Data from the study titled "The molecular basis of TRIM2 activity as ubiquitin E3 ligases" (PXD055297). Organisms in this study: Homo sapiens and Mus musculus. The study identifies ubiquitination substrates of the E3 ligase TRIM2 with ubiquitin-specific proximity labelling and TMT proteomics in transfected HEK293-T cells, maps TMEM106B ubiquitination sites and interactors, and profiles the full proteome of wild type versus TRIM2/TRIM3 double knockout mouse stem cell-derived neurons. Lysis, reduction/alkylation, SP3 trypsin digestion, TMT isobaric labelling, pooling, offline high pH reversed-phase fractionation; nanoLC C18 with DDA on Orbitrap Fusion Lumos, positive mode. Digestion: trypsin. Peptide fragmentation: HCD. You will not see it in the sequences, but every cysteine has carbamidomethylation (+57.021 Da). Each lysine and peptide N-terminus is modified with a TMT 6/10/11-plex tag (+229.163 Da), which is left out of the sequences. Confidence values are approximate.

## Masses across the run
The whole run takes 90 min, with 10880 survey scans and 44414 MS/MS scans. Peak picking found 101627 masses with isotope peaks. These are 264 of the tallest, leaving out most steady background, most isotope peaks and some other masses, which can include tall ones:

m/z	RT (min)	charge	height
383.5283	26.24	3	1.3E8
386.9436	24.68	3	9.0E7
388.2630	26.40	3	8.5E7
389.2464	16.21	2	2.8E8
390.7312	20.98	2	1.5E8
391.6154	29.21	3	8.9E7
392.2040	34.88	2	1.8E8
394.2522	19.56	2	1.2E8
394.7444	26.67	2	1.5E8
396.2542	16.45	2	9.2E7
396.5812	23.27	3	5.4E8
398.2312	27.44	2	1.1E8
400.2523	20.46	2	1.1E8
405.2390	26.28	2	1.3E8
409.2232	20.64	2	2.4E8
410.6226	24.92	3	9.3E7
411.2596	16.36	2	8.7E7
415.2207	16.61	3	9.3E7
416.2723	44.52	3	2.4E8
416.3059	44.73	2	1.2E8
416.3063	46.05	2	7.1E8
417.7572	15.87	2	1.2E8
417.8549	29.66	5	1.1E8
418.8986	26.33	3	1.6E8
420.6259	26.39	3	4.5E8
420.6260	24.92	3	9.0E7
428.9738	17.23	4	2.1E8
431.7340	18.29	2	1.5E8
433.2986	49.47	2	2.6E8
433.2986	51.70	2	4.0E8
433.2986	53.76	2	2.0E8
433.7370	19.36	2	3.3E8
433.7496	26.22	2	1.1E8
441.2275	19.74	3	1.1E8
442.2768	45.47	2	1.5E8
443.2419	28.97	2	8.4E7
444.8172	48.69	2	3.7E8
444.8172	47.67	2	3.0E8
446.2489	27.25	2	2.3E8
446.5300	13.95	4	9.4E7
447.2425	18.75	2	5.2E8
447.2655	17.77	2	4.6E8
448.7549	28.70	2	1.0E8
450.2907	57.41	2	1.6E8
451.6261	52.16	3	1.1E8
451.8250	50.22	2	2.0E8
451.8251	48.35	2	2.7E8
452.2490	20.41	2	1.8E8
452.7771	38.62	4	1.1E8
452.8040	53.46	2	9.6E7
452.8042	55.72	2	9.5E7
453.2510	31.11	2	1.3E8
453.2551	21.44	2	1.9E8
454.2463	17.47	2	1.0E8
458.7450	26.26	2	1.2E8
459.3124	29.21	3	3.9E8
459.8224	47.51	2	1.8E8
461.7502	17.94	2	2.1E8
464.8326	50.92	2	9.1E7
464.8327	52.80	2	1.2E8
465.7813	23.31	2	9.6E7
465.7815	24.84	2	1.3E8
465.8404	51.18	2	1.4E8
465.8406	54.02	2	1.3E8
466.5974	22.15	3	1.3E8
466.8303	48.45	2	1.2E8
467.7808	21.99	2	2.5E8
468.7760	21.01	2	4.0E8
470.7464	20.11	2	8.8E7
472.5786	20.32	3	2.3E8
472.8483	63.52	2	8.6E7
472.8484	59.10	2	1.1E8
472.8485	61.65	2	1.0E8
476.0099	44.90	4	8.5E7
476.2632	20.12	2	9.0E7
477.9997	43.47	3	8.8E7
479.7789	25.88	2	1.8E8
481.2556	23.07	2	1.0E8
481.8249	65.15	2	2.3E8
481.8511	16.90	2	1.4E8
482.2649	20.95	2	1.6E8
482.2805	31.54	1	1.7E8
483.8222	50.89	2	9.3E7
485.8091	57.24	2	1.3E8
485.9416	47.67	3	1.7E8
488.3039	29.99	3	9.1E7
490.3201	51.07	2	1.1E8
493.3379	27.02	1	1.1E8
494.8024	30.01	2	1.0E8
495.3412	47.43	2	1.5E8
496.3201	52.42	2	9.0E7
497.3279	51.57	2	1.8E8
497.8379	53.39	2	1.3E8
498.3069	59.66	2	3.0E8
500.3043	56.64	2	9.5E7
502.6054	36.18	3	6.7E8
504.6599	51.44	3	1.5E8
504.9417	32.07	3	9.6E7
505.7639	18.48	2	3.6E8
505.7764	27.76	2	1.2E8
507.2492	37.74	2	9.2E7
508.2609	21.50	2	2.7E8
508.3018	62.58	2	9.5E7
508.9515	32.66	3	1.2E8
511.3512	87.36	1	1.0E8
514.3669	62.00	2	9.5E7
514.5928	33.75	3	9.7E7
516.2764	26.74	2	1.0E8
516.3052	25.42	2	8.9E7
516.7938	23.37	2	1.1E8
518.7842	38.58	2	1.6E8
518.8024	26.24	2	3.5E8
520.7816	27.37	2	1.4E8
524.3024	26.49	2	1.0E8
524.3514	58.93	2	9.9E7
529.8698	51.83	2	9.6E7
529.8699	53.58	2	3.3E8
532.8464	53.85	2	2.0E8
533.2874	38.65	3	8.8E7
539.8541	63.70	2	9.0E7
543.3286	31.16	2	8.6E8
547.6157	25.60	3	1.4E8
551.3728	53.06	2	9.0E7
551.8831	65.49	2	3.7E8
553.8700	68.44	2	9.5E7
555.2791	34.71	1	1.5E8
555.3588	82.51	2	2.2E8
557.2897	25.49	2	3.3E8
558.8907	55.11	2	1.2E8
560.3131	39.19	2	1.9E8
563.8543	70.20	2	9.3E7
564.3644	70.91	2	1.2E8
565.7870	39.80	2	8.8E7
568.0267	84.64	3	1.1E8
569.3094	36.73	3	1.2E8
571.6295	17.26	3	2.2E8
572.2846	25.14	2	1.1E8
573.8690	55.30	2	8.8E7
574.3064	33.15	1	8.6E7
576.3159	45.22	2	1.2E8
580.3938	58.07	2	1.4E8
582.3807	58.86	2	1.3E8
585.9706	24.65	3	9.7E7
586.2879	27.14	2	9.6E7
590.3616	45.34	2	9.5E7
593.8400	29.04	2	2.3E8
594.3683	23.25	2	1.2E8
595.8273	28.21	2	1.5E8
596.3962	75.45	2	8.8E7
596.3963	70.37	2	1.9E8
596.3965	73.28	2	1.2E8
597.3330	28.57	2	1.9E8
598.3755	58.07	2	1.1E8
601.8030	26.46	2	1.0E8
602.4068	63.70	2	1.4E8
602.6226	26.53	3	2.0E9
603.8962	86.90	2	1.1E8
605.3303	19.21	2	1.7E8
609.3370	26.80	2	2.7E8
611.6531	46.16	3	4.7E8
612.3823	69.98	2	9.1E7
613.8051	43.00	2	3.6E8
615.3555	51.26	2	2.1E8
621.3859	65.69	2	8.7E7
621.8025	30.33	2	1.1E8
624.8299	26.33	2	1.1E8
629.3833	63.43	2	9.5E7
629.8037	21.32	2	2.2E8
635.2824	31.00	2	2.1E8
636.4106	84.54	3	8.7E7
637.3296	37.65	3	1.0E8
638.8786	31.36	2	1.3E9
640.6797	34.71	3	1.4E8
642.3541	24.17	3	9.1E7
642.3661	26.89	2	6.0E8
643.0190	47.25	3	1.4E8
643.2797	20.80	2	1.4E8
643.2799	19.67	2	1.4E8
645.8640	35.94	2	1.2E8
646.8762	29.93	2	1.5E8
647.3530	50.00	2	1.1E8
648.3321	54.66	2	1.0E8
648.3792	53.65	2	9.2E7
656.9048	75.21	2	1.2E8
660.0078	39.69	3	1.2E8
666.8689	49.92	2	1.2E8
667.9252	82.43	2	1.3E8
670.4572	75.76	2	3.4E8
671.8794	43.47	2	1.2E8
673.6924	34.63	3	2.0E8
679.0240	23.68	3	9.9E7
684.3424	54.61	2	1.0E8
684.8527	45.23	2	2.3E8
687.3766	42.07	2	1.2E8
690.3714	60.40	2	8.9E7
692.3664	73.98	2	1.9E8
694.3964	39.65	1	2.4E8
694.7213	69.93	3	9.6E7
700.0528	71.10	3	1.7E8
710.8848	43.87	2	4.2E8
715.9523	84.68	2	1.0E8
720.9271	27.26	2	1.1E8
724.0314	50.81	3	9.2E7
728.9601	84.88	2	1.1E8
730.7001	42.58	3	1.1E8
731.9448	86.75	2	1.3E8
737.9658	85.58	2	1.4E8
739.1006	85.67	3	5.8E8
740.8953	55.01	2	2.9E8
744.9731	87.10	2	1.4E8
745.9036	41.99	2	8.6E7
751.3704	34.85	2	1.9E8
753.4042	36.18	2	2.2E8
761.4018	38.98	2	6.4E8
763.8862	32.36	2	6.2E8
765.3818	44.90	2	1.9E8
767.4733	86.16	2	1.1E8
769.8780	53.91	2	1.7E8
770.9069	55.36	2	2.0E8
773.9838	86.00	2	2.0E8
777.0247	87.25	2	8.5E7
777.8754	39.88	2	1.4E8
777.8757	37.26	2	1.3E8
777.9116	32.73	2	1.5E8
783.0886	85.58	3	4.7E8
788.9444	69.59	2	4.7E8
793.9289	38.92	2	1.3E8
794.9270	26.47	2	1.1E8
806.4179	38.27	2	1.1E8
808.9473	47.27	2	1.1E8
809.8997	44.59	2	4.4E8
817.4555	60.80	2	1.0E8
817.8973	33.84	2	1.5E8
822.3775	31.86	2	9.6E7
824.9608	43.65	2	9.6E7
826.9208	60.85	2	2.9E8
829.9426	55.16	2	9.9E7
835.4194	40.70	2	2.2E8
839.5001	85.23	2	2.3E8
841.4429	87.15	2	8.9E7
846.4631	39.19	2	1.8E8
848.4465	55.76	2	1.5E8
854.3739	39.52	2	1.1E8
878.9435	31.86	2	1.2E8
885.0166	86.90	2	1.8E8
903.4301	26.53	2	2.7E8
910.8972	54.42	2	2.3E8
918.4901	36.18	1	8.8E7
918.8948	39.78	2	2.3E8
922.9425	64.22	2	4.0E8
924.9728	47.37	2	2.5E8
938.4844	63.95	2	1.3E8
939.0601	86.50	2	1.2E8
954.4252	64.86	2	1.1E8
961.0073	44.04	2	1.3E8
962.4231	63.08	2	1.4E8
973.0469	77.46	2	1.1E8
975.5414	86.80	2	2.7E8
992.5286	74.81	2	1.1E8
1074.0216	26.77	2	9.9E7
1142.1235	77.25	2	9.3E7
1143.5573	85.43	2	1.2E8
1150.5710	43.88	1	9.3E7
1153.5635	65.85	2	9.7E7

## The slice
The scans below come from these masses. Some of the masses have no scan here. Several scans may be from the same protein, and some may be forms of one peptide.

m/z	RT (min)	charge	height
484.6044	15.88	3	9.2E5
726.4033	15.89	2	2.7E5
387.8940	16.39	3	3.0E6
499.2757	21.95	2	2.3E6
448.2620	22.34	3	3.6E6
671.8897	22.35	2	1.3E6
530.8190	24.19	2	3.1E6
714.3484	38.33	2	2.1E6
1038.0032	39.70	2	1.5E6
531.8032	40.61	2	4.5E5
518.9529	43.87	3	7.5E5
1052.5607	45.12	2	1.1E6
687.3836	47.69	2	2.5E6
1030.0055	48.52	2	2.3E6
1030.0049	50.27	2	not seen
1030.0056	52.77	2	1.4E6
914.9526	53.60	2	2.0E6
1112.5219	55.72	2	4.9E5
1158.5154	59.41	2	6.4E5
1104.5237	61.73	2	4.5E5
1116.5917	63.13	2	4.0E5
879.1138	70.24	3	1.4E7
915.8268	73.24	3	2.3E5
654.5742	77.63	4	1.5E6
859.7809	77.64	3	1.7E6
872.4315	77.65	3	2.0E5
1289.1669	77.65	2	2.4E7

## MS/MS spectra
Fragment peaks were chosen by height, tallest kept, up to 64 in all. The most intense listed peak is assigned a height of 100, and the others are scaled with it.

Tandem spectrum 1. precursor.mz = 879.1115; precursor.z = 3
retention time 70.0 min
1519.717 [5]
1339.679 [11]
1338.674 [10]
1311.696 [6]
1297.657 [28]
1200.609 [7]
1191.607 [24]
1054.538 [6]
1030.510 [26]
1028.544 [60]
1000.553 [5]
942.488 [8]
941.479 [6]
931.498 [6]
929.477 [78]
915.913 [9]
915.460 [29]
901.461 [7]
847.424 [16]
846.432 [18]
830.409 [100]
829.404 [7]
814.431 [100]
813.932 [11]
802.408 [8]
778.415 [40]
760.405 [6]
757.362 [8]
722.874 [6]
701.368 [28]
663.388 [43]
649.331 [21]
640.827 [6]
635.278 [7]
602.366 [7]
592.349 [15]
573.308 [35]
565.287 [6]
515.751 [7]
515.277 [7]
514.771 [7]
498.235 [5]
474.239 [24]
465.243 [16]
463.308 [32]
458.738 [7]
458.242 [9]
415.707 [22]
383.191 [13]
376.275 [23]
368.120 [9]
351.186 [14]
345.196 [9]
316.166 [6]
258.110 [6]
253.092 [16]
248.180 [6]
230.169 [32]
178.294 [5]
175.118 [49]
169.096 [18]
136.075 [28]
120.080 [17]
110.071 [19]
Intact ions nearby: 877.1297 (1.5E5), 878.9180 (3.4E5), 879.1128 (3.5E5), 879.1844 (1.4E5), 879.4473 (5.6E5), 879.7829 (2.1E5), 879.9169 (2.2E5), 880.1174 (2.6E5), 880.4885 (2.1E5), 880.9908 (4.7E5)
Assignments: {"376.275": "y1", "463.308": "y2", "592.349": "y3", "663.388": "y4", "778.415": "y5", "458.242": "y6²⁺", "515.751": "y7²⁺", "565.287": "y8²⁺", "1200.609": "y9", "1297.657": "y10", "649.331": "y10²⁺", "345.196": "b1", "474.239": "b2", "573.308": "b3", "701.368": "b4", "830.409": "b5", "929.477": "b6", "1028.544": "b7", "1191.607": "b8", "1338.674": "b9", "760.405": "y5-H2O", "1000.553": "a7", "169.096": "int. PA", "253.092": "int. DH", "258.110": "int. QE", "316.166": "int. FPA", "368.120": "int. DHD", "383.191": "int. PAVD", "635.278": "int. PAVDHD", "110.071": "imm. H", "120.080": "imm. F", "136.075": "imm. Y", "230.169": "whole tag", "1339.679": "b9 iso1"}
First choice: DEVQEVVYFPAVDHDAESK (99%)
Source protein: Secernin-1 (Scrn1, Q9CZC8)

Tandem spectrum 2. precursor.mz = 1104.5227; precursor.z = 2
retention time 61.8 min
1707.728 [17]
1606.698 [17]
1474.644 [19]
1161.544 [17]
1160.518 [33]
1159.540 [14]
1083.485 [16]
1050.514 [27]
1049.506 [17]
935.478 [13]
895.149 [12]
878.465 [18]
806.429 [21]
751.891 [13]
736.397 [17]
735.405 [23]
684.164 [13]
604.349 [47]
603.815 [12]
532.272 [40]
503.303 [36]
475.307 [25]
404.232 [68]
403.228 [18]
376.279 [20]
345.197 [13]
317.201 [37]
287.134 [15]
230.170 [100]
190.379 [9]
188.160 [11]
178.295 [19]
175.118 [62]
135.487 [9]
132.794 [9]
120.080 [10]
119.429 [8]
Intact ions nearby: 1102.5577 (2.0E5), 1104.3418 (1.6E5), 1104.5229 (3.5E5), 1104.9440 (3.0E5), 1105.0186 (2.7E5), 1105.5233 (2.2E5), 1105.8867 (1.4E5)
Assignments: {"175.118": "y1", "403.228": "y3", "532.272": "y4", "1159.540": "y9", "317.201": "b1", "404.232": "b2", "503.303": "b3", "604.349": "b4", "806.429": "b6", "1049.506": "b9", "287.134": "y2-NH3", "475.307": "a3", "120.080": "imm. F", "230.170": "whole tag"}
First choice: SSVTMAAGDTFTYDEVER (99%)
Source protein: Extracellular matrix organizing protein FRAS1 (Fras1, Q80T14)

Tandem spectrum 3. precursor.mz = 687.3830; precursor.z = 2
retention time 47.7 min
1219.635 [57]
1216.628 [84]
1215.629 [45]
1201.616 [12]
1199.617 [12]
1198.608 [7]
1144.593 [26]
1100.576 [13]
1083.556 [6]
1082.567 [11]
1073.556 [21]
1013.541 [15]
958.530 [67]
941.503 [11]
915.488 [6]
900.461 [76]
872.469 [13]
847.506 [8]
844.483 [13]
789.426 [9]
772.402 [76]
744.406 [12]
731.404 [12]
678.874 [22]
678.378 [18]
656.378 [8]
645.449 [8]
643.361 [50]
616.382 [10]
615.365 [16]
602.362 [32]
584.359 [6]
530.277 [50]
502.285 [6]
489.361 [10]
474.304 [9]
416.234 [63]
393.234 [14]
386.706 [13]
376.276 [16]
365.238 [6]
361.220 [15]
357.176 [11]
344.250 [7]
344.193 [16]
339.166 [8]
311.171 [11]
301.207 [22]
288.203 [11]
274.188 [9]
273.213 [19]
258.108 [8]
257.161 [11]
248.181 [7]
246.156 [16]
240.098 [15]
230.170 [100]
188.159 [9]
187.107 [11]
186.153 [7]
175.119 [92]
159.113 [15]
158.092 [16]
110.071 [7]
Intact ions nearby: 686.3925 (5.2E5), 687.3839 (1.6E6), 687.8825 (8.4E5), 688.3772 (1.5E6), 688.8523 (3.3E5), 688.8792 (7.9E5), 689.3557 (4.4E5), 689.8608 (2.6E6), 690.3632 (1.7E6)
Assignments: {"175.119": "y1", "274.188": "y2", "361.220": "y3", "474.304": "y4", "602.362": "y5", "731.404": "y6", "844.483": "y7", "958.530": "y8", "1073.556": "y9", "301.207": "b1", "416.234": "b2", "530.277": "b3", "643.361": "b4", "772.402": "b5", "900.461": "b6", "1013.541": "b7", "1100.576": "b8", "158.092": "y1-NH3", "257.161": "y2-NH3", "344.193": "y3-NH3", "941.503": "y8-NH3", "1082.567": "b8-H2O", "1083.556": "b8-NH3", "273.213": "a1", "502.285": "a3", "615.365": "a4", "744.406": "a5", "872.469": "a6", "678.378": "parent-H2O²⁺", "678.874": "parent-NH3²⁺", "159.113": "int. SV-CO", "187.107": "int. SV", "240.098": "int. EQ-H2O", "258.108": "int. EQ", "339.166": "int. NLE-H2O", "357.176": "int. NLE", "230.170": "whole tag"}
First choice: ADNLEQISVR (99%)
Source protein: Extracellular matrix organizing protein FRAS1 (Fras1, Q80T14)

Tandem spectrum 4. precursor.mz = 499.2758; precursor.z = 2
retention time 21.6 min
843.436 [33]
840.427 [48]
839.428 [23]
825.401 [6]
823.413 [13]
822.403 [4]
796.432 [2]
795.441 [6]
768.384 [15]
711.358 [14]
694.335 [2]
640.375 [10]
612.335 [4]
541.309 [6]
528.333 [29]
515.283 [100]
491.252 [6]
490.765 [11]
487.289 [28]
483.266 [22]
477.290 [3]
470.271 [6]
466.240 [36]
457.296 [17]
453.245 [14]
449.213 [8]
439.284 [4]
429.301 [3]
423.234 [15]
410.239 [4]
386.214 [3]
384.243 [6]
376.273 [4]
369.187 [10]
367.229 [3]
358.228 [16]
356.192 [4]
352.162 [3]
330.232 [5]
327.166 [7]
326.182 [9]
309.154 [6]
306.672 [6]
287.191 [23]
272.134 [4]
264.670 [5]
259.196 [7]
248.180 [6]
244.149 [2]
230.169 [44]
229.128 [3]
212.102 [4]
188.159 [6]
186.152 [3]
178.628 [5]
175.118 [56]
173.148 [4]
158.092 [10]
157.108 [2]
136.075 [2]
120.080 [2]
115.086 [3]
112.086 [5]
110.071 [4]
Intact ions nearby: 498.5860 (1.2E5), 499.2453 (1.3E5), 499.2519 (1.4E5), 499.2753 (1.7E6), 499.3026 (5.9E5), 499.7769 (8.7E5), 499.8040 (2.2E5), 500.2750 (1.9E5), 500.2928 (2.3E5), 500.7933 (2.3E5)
Assignments: {"175.118": "y1", "386.214": "y3", "483.266": "y4", "711.358": "y6", "287.191": "b1", "384.243": "b2", "515.283": "b3", "612.335": "b4", "157.108": "y1-H2O", "158.092": "y1-NH3", "272.134": "y2-NH3", "369.187": "y3-NH3", "466.240": "y4-NH3", "694.335": "y6-NH3", "259.196": "a1", "487.289": "a3", "490.765": "parent-NH3²⁺", "212.102": "int. PN", "309.154": "int. PPN", "112.086": "imm. R-NH3", "230.169": "whole tag"}
First choice: GPMPPNR (95%)
Source protein: Serrate RNA effector molecule homolog (Srrt, Q99MR6)

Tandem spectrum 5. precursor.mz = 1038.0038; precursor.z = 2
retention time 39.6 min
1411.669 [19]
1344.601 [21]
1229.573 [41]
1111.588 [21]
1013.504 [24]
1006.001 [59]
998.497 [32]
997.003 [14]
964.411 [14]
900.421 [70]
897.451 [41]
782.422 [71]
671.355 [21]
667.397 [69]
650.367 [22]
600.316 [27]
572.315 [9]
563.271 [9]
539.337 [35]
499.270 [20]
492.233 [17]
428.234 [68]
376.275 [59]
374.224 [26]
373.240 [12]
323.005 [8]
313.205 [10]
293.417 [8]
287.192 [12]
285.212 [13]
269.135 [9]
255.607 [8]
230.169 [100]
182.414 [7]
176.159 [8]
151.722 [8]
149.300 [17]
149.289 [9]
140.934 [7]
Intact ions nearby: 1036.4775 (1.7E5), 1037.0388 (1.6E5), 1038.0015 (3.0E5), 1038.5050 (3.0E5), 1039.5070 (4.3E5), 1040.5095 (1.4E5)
Assignments: {"376.275": "y1", "539.337": "y2", "667.397": "y3", "782.422": "y4", "897.451": "y5", "998.497": "y6", "1111.588": "y7", "492.233": "b2", "563.271": "b3", "650.367": "y3-NH3", "428.234": "b2-CH4SO", "499.270": "b3-CH4SO", "600.316": "b4-CH4SO", "671.355": "b5-CH4SO", "900.421": "b7-CH4SO", "1013.504": "b8-CH4SO", "1344.601": "b11-CH4SO", "1006.001": "parent-CH4SO²⁺", "230.169": "whole tag"}
First choice: M(+15.99)DATANDITN(+0.98)DQYK (99%)
Source protein: Protein disulfide-isomerase A4 (Pdia4, P08003)

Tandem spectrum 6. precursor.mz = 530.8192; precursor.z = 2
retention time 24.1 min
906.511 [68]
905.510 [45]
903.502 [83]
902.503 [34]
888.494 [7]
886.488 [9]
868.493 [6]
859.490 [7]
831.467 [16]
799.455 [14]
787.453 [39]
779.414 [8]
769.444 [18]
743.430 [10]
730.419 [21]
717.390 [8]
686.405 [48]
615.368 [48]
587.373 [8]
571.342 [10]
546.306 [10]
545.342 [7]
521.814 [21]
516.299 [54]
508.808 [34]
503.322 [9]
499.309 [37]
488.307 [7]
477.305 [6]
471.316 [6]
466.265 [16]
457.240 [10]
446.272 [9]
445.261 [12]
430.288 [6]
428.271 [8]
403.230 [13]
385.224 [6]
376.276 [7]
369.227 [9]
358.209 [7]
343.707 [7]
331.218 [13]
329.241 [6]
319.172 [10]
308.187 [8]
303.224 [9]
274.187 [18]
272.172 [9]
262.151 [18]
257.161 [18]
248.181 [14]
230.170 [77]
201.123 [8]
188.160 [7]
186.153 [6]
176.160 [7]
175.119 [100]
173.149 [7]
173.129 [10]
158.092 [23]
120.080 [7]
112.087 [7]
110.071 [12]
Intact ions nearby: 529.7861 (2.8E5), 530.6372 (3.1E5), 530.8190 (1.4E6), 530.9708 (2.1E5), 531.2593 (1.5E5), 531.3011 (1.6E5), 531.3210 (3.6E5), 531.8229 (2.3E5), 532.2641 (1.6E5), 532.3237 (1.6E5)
Assignments: {"175.119": "y1", "274.187": "y2", "446.272": "y4", "545.342": "y5", "730.419": "y7", "331.218": "b1", "445.261": "b2", "516.299": "b3", "615.368": "b4", "686.405": "b5", "787.453": "b6", "158.092": "y1-NH3", "257.161": "y2-NH3", "358.209": "y3-NH3", "769.444": "b6-H2O", "303.224": "a1", "488.307": "a3", "587.373": "a4", "521.814": "parent-H2O²⁺", "112.087": "imm. R-NH3", "230.170": "whole tag"}
First choice: TNAVATVR (99%)
Source protein: Pleiotropic regulator 1 (Plrg1, Q922V4)

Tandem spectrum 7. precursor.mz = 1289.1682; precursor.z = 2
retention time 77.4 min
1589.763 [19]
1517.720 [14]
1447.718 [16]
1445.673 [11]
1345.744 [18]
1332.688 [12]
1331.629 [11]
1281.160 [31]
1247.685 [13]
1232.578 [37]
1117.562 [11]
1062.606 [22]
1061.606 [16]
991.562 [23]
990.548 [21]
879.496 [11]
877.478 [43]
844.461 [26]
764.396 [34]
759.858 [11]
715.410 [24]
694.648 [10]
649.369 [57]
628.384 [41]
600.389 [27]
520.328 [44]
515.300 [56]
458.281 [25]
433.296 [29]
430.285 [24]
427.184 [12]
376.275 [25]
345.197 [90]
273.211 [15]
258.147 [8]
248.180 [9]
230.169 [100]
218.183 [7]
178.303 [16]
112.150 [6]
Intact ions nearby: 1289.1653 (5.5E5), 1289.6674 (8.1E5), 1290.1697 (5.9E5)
Assignments: {"376.275": "y1", "433.296": "y2", "520.328": "y3", "649.369": "y4", "764.396": "y5", "877.478": "y6", "990.548": "y7", "1061.606": "y8", "1345.744": "y11", "345.197": "b1", "458.281": "b2", "515.300": "b3", "628.384": "b4", "715.410": "b5", "844.461": "b6", "1117.562": "b9", "1232.578": "b10", "1331.629": "b11", "1445.673": "b12", "430.285": "a2", "600.389": "a4", "230.169": "whole tag"}
First choice: DLGLSESGEDVNAAILDESGK (99%)
Source protein: Protein disulfide-isomerase A4 (Pdia4, P08003)

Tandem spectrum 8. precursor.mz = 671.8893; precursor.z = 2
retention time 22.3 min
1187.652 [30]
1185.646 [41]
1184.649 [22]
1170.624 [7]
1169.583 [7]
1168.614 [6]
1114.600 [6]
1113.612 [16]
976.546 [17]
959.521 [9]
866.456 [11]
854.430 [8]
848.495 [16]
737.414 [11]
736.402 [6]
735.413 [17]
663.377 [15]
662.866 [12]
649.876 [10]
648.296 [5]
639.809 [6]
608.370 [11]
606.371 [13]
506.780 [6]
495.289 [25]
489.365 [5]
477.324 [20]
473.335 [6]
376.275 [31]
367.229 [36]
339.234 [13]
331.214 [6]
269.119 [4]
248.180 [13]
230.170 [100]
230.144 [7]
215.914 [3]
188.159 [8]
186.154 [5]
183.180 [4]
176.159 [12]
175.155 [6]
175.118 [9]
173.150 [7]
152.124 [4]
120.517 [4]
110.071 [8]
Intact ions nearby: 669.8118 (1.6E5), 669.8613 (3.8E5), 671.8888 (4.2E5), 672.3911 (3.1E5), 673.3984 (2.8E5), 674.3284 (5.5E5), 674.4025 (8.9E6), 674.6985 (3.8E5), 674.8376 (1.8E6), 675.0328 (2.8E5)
Assignments: {"376.275": "y1", "477.324": "y2", "606.371": "y3", "735.413": "y4", "848.495": "y5", "976.546": "y6", "367.229": "b1", "495.289": "b2", "608.370": "b3", "737.414": "b4", "866.456": "b5", "959.521": "y6-NH3", "339.234": "a1", "663.377": "parent-NH3²⁺", "110.071": "imm. H", "230.170": "whole tag"}
First choice: HQLEETK (99%)
Source protein: Oxysterol-binding protein 1 (Osbp, Q3B7Z2)

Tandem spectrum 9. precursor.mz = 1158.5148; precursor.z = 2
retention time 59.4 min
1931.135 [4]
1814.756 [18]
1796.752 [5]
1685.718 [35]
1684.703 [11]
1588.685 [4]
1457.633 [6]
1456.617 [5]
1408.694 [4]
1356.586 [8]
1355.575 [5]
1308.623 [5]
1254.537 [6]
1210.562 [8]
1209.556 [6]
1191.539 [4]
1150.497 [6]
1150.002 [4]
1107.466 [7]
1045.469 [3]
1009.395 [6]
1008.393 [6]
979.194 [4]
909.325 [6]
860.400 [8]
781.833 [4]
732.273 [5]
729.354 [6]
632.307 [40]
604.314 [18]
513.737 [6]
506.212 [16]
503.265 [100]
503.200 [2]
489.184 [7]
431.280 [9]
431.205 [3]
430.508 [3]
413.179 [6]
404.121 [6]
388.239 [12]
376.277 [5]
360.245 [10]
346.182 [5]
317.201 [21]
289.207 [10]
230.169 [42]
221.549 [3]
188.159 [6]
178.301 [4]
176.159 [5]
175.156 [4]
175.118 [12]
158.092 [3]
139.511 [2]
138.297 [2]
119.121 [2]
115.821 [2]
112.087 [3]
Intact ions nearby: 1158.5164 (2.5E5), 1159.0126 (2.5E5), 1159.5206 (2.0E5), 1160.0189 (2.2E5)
Assignments: {"175.118": "y1", "346.182": "y3", "506.212": "y4", "909.325": "y7", "1008.393": "y8", "1107.466": "y9", "1254.537": "y10", "1355.575": "y11", "1456.617": "y12", "1684.703": "y14", "317.201": "b1", "388.239": "b2", "503.265": "b3", "632.307": "b4", "729.354": "b5", "860.400": "b6", "1209.556": "b9", "1308.623": "b10", "158.092": "y1-NH3", "489.184": "y4-NH3", "732.273": "y6-NH3", "1796.752": "y15-NH3", "1191.539": "b9-H2O", "289.207": "a1", "360.245": "a2", "604.314": "a4", "1150.002": "parent-NH3²⁺", "404.121": "int. CNE", "112.087": "imm. R-NH3", "230.169": "whole tag", "1009.395": "y8 iso1", "1150.497": "parent-NH3²⁺ iso1", "1210.562": "b9 iso1", "1356.586": "y11 iso1", "1457.633": "y12 iso1"}
First choice: SADEPMTTFVVCNECGNR (99%)
Source protein: Transcription elongation factor A protein 1 (Tcea1, P10711)

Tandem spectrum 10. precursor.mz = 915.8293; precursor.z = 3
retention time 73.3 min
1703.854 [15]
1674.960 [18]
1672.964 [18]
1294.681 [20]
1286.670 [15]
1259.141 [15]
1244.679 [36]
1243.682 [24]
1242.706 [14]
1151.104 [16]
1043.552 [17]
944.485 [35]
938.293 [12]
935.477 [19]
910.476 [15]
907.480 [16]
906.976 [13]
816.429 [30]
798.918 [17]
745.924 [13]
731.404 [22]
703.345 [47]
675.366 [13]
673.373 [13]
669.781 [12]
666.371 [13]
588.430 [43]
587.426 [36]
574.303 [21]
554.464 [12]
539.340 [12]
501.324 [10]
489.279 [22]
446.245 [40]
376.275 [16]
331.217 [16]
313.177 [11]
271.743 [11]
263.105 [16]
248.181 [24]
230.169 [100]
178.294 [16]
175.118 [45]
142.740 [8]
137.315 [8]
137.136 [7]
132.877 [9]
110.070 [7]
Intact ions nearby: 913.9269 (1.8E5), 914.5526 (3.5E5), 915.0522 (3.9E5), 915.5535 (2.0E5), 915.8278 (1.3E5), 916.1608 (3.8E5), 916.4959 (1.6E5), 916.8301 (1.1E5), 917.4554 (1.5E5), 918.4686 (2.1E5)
Assignments: {"175.118": "y1", "489.279": "y4", "731.404": "y6", "666.371": "y9²⁺", "331.217": "b1", "446.245": "b2", "574.303": "b3", "703.345": "b4", "816.429": "b5", "944.485": "b6", "1043.552": "b7", "230.169": "whole tag"}
First choice: TDQEIQVLEENKELENSLR (95%)
Source protein: Prolyl endopeptidase FAP (Fap, P97321)

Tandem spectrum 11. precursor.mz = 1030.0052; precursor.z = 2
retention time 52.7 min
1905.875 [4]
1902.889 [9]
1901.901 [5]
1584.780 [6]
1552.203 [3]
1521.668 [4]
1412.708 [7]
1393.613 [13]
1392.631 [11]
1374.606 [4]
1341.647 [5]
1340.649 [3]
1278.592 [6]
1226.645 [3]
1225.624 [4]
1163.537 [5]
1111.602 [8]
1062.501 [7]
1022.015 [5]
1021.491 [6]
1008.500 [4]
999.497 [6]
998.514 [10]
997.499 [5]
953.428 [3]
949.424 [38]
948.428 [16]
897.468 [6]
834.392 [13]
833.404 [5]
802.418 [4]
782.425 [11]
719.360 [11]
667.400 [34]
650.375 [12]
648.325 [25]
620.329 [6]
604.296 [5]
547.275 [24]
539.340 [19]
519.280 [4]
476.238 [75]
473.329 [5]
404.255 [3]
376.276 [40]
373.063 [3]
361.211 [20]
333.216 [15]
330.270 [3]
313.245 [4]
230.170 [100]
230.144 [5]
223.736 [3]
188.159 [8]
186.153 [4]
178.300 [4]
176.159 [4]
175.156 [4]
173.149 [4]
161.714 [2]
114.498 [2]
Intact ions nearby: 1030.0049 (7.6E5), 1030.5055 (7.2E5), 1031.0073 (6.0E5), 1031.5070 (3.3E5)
Against scan 5, this peptide measures about 16.00 Da lighter. The peaks in common include scan 5's y1, y2, y3 and y4. Moved by the same mass: that scan's b2 to 476.238, b3 to 547.275.
Assignments: {"376.276": "y1", "539.340": "y2", "667.400": "y3", "782.425": "y4", "1225.624": "y8", "1340.649": "y9", "361.211": "b1", "476.238": "b2", "547.275": "b3", "648.325": "b4", "719.360": "b5", "834.392": "b6", "949.424": "b7", "1062.501": "b8", "1163.537": "b9", "1392.631": "b11", "650.375": "y3-NH3", "1374.606": "b11-H2O", "333.216": "a1", "519.280": "a3", "620.329": "a4", "1021.491": "parent-NH3²⁺", "230.170": "whole tag", "1341.647": "y9 iso1"}
First choice: MDATAN(+0.98)DITNDQYK (95%)
Source protein: Protein disulfide-isomerase A4 (Pdia4, P08003)

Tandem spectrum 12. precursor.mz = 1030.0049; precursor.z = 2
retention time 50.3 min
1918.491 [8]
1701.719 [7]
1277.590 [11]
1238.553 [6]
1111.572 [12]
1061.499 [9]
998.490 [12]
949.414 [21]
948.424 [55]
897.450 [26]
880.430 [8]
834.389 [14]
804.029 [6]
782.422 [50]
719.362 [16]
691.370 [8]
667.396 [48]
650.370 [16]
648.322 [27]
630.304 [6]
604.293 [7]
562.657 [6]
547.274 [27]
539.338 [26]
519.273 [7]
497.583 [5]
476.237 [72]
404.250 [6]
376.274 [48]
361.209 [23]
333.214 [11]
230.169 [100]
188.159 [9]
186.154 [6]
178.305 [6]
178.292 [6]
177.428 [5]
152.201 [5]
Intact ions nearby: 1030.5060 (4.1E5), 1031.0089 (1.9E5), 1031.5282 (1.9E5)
Same precursor as scan 11, but 2 min earlier. A modification may sit on another residue here, which would move the fragments between the two sites. Shared peaks include scan 11's b2, b3, b4, b5, y1, y2, y3 and y4.
Assignments: {"376.274": "y1", "539.338": "y2", "667.396": "y3", "782.422": "y4", "897.450": "y5", "998.490": "y6", "1111.572": "y7", "361.209": "b1", "476.237": "b2", "547.274": "b3", "648.322": "b4", "719.362": "b5", "948.424": "b7", "1277.590": "b10", "650.370": "y3-NH3", "880.430": "y5-NH3", "630.304": "b4-H2O", "333.214": "a1", "230.169": "whole tag"}
First choice: MDATANDITN(+0.98)DQYK (99%)
Source protein: Protein disulfide-isomerase A4 (Pdia4, P08003)

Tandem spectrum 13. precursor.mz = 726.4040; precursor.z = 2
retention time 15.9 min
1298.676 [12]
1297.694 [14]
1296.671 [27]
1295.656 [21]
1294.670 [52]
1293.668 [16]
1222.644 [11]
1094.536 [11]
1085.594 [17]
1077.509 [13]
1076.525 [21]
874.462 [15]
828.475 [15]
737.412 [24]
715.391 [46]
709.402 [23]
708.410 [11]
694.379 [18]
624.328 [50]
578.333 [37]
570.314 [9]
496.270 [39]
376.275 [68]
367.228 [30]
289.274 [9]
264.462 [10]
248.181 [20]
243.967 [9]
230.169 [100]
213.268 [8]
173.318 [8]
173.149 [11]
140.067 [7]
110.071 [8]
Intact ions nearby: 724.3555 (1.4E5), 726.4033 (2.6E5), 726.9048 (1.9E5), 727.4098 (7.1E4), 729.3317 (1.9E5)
Assignments: {"376.275": "y1", "578.333": "y3", "715.391": "y4", "828.475": "y5", "367.228": "b1", "496.270": "b2", "624.328": "b3", "737.412": "b4", "1076.525": "b7", "110.071": "imm. H", "230.169": "whole tag"}
First choice: HEQIHSDK (99%)
Source protein: Zinc finger protein 423 (Znf423, Q80TS5)

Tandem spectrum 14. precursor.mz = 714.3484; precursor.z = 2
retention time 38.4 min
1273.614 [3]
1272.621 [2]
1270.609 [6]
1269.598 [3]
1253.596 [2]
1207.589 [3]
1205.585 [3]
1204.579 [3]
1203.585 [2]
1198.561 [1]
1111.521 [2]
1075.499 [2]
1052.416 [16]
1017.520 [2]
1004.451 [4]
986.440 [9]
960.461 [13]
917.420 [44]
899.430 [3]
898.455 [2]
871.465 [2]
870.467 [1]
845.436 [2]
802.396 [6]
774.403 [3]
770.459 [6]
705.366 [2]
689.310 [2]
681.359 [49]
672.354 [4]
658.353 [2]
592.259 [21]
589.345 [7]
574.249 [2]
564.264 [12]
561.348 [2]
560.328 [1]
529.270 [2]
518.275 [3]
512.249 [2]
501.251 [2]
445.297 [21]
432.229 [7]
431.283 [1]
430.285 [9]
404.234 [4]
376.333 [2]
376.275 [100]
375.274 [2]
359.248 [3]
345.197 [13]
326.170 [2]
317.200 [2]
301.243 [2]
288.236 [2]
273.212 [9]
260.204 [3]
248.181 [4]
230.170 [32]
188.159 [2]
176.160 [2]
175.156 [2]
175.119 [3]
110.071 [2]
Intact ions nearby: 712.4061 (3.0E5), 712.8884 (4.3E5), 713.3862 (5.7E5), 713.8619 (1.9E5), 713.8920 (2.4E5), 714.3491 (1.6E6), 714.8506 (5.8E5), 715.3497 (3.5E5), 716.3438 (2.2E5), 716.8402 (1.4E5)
Assignments: none
First choice: no peptide assigned

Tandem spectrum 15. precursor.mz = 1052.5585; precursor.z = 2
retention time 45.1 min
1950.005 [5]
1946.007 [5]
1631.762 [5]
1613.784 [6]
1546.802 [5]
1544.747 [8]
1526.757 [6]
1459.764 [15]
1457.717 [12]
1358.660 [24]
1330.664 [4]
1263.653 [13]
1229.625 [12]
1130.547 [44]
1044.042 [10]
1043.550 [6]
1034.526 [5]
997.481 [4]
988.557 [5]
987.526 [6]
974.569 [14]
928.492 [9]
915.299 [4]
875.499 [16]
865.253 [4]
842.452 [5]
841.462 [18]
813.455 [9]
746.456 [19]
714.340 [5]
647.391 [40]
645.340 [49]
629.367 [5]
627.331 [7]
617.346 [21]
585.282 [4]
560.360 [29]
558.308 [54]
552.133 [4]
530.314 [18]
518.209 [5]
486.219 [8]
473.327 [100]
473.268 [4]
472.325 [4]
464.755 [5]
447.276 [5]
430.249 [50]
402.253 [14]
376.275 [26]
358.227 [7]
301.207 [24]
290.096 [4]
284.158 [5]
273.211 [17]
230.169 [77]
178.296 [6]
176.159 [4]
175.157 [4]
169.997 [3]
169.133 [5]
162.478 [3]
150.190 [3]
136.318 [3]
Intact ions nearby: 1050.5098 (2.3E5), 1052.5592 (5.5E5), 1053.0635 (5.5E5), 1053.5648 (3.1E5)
Assignments: {"376.275": "y1", "473.327": "y2", "560.360": "y3", "647.391": "y4", "746.456": "y5", "875.499": "y6", "974.569": "y7", "1263.653": "y10", "1459.764": "y12", "1546.802": "y13", "301.207": "b1", "430.249": "b2", "558.308": "b3", "645.340": "b4", "841.462": "b6", "928.492": "b7", "1130.547": "b9", "1229.625": "b10", "1358.660": "b11", "1457.717": "b12", "1544.747": "b13", "627.331": "b4-H2O", "1526.757": "b13-H2O", "1613.784": "b14-H2O", "273.211": "a1", "402.253": "a2", "530.314": "a3", "617.346": "a4", "1330.664": "a11", "1043.550": "parent-H2O²⁺", "1044.042": "parent-NH3²⁺", "284.158": "int. SPV", "290.096": "int. SSD", "486.219": "int. PVSSD", "230.169": "whole tag"}
First choice: AEQSPVSSDVEVSSPK (99%)
Source protein: Zinc finger protein 423 (Znf423, Q80TS5)

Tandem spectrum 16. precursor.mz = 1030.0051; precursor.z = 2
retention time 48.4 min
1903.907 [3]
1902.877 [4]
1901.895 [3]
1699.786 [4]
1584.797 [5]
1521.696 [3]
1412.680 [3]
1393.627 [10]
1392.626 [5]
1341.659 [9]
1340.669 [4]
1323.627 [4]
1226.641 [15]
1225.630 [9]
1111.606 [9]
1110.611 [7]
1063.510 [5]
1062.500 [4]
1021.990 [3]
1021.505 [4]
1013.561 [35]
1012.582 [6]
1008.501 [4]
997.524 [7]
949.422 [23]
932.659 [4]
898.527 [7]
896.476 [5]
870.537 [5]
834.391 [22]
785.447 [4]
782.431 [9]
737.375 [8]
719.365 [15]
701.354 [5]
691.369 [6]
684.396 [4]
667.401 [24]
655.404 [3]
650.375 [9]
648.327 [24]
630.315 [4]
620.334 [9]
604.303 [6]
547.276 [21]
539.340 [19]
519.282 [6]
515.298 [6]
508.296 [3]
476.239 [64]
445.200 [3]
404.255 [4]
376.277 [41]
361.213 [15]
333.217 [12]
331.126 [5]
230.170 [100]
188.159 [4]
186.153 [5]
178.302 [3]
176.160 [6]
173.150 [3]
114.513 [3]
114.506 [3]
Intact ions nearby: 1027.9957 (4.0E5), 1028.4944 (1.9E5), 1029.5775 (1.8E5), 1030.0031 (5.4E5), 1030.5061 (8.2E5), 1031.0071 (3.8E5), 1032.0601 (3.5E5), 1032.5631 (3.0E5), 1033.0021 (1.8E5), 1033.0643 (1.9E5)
The same precursor as scan 11, but 4 min earlier. Shared peaks include scan 11's b8, b11, y1, y2, y3, y4, y8 and y9.
Assignments: {"376.277": "y1", "539.340": "y2", "667.401": "y3", "782.431": "y4", "896.476": "y5", "997.524": "y6", "1110.611": "y7", "1225.630": "y8", "1340.669": "y9", "361.213": "b1", "476.239": "b2", "547.276": "b3", "648.327": "b4", "719.365": "b5", "834.391": "b6", "949.422": "b7", "1062.500": "b8", "1392.626": "b11", "650.375": "y3-NH3", "1323.627": "y9-NH3", "630.315": "b4-H2O", "701.354": "b5-H2O", "333.217": "a1", "519.282": "a3", "620.334": "a4", "691.369": "a5", "1021.505": "parent-NH3²⁺", "331.126": "int. TND", "445.200": "int. N(+0.98)DIT", "230.170": "whole tag", "1063.510": "b8 iso1", "1111.606": "y7 iso1"}
First choice: MDATAN(+0.98)DITNDQYK (99%)
Source protein: Protein disulfide-isomerase A4 (Pdia4, P08003)

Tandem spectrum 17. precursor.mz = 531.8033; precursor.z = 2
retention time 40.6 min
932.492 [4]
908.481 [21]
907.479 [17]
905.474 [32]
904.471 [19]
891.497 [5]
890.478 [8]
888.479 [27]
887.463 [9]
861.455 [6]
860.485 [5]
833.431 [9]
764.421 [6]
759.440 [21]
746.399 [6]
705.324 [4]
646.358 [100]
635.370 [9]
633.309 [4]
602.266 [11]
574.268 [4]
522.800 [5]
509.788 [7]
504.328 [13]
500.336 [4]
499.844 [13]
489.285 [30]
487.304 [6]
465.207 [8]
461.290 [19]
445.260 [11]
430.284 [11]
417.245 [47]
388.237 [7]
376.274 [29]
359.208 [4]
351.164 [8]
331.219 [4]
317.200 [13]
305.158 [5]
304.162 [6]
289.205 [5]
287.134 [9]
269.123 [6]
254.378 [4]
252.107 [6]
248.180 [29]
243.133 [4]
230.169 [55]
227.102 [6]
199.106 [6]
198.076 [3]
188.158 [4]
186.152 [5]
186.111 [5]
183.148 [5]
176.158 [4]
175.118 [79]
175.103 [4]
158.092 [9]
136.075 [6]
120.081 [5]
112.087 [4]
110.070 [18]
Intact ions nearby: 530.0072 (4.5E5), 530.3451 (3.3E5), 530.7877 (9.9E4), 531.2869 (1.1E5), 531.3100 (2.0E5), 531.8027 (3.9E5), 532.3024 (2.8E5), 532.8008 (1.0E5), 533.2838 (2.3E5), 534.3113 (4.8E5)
Assignments: {"175.118": "y1", "304.162": "y2", "417.245": "y3", "746.399": "y6", "317.200": "b1", "430.284": "b2", "646.358": "b4", "759.440": "b5", "888.479": "b6", "158.092": "y1-NH3", "287.134": "y2-NH3", "289.205": "a1", "860.485": "a6", "522.800": "parent-H2O²⁺", "112.087": "imm. R-NH3", "230.169": "whole tag"}
First choice: SLSEIER (70%) or SLSELER (15%)
Source protein: Rho GTPase-activating protein 36 (Arhgap36, B1AUC7) (or a close relative)

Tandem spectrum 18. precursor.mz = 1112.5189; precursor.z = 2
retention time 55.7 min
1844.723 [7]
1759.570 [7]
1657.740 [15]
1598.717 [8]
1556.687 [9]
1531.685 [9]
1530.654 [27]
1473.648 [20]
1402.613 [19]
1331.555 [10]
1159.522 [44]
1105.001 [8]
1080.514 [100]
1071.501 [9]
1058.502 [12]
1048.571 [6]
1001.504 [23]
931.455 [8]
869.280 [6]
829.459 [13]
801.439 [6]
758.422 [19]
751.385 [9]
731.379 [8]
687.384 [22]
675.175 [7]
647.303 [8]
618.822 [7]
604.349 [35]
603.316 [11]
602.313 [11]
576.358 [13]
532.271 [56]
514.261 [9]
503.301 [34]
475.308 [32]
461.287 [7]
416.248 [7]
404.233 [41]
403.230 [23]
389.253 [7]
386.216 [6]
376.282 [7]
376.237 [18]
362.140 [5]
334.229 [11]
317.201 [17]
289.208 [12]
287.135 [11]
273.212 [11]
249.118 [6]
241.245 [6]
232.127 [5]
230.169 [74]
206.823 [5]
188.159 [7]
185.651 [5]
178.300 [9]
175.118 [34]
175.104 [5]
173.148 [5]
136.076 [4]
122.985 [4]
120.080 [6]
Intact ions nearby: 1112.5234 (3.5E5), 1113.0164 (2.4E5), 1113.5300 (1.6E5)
Relative to scan 2, the neutral mass is about 15.99 Da heavier. The peaks in common include that scan's b1, b2, b3, b4, y1, y3, y4 and y9.
Assignments: {"175.118": "y1", "403.230": "y3", "532.271": "y4", "647.303": "y5", "1159.522": "y9", "1402.613": "y12", "1473.648": "y13", "317.201": "b1", "404.233": "b2", "503.301": "b3", "604.349": "b4", "751.385": "b5", "287.135": "y2-NH3", "514.261": "y4-H2O", "1556.687": "y14-CH4SO", "1657.740": "y15-CH4SO", "687.384": "b5-CH4SO", "758.422": "b6-CH4SO", "829.459": "b7-CH4SO", "1001.504": "b9-CH4SO", "289.208": "a1", "376.237": "a2", "475.308": "a3", "576.358": "a4", "1080.514": "parent-CH4SO²⁺", "120.080": "imm. F", "136.076": "imm. Y", "230.169": "whole tag"}
First choice: SSVTM(+15.99)AAGDTFTYDEVER (99%)
Source protein: Extracellular matrix organizing protein FRAS1 (Fras1, Q80T14)

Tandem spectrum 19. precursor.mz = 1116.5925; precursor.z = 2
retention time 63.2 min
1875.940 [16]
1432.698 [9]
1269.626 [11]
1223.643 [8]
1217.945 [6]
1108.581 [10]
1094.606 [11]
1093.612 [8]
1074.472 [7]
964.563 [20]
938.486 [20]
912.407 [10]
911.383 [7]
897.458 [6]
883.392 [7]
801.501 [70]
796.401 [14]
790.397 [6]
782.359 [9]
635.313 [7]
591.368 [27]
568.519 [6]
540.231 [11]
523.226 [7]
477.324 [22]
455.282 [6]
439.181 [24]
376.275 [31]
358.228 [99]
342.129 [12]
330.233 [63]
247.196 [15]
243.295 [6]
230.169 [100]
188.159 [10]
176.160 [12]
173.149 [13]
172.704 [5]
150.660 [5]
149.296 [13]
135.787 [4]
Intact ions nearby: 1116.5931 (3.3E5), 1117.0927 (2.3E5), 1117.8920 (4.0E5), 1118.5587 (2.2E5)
Assignments: {"376.275": "y1", "477.324": "y2", "591.368": "y3", "801.501": "y5", "964.563": "y6", "1093.612": "y7", "358.228": "b1", "455.282": "b2", "796.401": "b5", "897.458": "b6", "330.233": "a1", "342.129": "int. PED", "439.181": "int. PPED", "540.231": "int. PPEDT", "230.169": "whole tag", "1094.606": "y7 iso1"}
First choice: QPPEDTLEEYPLNTK (99%)
Source protein: Extracellular matrix organizing protein FRAS1 (Fras1, Q80T14)

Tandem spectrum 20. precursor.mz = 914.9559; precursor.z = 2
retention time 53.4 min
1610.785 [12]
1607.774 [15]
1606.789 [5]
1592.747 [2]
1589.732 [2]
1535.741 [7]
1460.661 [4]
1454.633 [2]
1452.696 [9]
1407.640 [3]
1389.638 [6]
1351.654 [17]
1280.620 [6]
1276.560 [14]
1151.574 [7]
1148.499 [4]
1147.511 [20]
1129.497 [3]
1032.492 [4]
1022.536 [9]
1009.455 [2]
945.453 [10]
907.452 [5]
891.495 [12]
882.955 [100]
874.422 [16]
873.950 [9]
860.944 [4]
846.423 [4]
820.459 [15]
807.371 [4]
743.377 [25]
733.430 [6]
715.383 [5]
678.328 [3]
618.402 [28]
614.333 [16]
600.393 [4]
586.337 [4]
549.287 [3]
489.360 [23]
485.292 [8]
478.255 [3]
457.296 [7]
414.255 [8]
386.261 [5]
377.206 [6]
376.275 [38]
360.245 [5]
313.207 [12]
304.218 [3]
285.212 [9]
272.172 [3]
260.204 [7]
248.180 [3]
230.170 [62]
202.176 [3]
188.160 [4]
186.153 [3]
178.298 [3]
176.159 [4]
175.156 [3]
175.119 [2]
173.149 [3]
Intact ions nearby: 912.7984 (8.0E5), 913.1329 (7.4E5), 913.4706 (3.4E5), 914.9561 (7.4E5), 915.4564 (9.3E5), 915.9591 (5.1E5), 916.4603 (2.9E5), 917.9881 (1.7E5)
Assignments: {"376.275": "y1", "489.360": "y2", "618.402": "y3", "733.430": "y4", "820.459": "y5", "891.495": "y6", "1022.536": "y7", "1151.574": "y8", "1280.620": "y9", "1351.654": "y10", "1452.696": "y11", "377.206": "b1", "478.255": "b2", "549.287": "b3", "678.328": "b4", "807.371": "b5", "1009.455": "b7", "600.393": "y3-H2O", "414.255": "b2-CH4SO", "485.292": "b3-CH4SO", "614.333": "b4-CH4SO", "743.377": "b5-CH4SO", "945.453": "b7-CH4SO", "1147.511": "b9-CH4SO", "1276.560": "b10-CH4SO", "1389.638": "b11-CH4SO", "882.955": "parent-CH4SO²⁺", "230.170": "whole tag"}
First choice: M(+15.99)TAEEMASDELK (99%)
Source protein: Transcription elongation factor A protein 1 (Tcea1, P10711)

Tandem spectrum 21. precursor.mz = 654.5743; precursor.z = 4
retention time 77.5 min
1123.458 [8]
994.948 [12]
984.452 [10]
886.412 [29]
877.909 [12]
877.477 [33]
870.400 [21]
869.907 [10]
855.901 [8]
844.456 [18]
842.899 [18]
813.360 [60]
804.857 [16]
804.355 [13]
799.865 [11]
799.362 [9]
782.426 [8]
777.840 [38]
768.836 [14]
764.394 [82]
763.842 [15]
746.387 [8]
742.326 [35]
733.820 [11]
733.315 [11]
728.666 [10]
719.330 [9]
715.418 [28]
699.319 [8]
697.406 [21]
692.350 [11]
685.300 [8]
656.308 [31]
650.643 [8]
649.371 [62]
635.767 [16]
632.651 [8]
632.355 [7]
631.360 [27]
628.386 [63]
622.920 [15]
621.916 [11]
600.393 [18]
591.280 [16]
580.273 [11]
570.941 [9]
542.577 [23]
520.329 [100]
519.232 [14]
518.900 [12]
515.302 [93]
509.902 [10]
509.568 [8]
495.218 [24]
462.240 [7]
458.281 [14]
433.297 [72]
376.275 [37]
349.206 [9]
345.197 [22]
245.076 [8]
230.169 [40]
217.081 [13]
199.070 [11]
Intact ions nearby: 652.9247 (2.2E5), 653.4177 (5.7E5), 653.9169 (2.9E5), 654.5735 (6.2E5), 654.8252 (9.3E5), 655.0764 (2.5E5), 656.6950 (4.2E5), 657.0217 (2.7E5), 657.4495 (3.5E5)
Against scan 7, the neutral mass is about 37.95 Da heavier. The peaks in common include scan 7's b5, b6, y1, y2, y3, y4, y5 and y6.
Assignments: {"376.275": "y1", "433.297": "y2", "520.329": "y3", "649.371": "y4", "764.394": "y5", "877.477": "y6", "842.899": "y14²⁺", "886.412": "y15²⁺", "345.197": "b1", "458.281": "b2", "515.302": "b3", "628.386": "b4", "715.418": "b5", "844.456": "b6", "631.360": "y4-H2O", "746.387": "y5-H2O", "877.909": "y15-NH3²⁺", "697.406": "b5-H2O", "600.393": "a4", "199.070": "int. SE-H2O", "217.081": "int. SE", "245.076": "int. DE", "230.169": "whole tag"}
First choice: DLGLSESGEDVNAAILDESGK, carrying a calcium ion in place of two protons (+37.947 Da) at an undetermined site (90%)
Source protein: Protein disulfide-isomerase A4 (Pdia4, P08003)

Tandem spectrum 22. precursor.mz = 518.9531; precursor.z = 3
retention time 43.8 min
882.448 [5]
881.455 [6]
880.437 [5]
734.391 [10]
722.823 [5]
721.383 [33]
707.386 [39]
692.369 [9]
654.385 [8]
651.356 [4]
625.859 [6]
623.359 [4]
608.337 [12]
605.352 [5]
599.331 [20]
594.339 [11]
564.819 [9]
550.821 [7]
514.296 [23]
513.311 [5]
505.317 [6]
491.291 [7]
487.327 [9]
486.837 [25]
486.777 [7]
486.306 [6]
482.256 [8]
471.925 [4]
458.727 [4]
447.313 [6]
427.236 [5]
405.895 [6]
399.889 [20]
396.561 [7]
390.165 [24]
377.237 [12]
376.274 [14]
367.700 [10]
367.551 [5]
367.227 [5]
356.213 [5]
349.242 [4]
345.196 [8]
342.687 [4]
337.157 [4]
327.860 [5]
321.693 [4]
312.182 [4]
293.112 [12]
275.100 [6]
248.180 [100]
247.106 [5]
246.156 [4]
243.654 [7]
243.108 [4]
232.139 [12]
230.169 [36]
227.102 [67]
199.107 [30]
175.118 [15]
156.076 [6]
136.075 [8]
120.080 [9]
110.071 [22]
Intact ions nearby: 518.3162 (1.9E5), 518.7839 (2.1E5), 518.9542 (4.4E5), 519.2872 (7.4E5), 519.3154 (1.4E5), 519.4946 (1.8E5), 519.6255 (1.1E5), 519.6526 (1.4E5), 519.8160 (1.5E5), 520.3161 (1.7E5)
Assignments: none
First choice: no reliable match

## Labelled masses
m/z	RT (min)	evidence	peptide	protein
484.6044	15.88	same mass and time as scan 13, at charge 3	HEQIHSDK	Znf423
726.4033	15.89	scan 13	HEQIHSDK	Znf423
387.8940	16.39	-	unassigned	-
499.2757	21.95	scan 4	GPMPPNR	Srrt
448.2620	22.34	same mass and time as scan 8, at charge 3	HQLEETK	Osbp
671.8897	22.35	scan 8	HQLEETK	Osbp
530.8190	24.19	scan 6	TNAVATVR	Plrg1
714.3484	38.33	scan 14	unassigned	-
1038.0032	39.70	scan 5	M(+15.99)DATANDITN(+0.98)DQYK	Pdia4
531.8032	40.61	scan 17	SLSEIER (I or L uncertain)	Arhgap36 (or a close relative)
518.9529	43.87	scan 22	unassigned	-
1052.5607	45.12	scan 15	AEQSPVSSDVEVSSPK	Znf423
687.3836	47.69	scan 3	ADNLEQISVR	Fras1
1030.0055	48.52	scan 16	MDATAN(+0.98)DITNDQYK	Pdia4
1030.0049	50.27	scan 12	MDATANDITN(+0.98)DQYK	Pdia4
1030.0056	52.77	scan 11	MDATAN(+0.98)DITNDQYK	Pdia4
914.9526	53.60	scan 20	M(+15.99)TAEEMASDELK	Tcea1
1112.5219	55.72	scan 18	SSVTM(+15.99)AAGDTFTYDEVER	Fras1
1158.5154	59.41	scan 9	SADEPMTTFVVCNECGNR	Tcea1
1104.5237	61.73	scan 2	SSVTMAAGDTFTYDEVER	Fras1
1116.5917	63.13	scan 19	QPPEDTLEEYPLNTK	Fras1
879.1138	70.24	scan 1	DEVQEVVYFPAVDHDAESK	Scrn1
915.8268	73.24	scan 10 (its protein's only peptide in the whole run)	TDQEIQVLEENKELENSLR	Fap (rests on one peptide)
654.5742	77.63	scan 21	DLGLSESGEDVNAAILDESGK plus a calcium ion in place of two protons (+37.947 Da), site not determined	Pdia4
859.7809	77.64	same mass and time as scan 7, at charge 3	DLGLSESGEDVNAAILDESGK	Pdia4
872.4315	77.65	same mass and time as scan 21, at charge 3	DLGLSESGEDVNAAILDESGK plus a calcium ion in place of two protons (+37.947 Da), site not determined	Pdia4
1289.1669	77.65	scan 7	DLGLSESGEDVNAAILDESGK	Pdia4

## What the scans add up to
- Scans 2, 3, 18 and 19: 3 peptides of Extracellular matrix organizing protein FRAS1 (Fras1, Q80T14). These scans cover residues 1652-1669, 2134-2143 and 3935-3949 of its 4010 residues.
- Scans 5, 7, 11, 12, 16 and 21: 2 peptides of Protein disulfide-isomerase A4 (Pdia4, P08003). These scans cover residues 457-477 and 576-589 of its 638 residues.
- Scans 9 and 20: 2 peptides of Transcription elongation factor A protein 1 (Tcea1, P10711). These scans cover residues 223-234 and 280-297 of its 301 residues.
- Scans 13 and 15: 2 peptides of Zinc finger protein 423 (Znf423, Q80TS5). These scans cover residues 164-171 and 609-624 of its 1292 residues.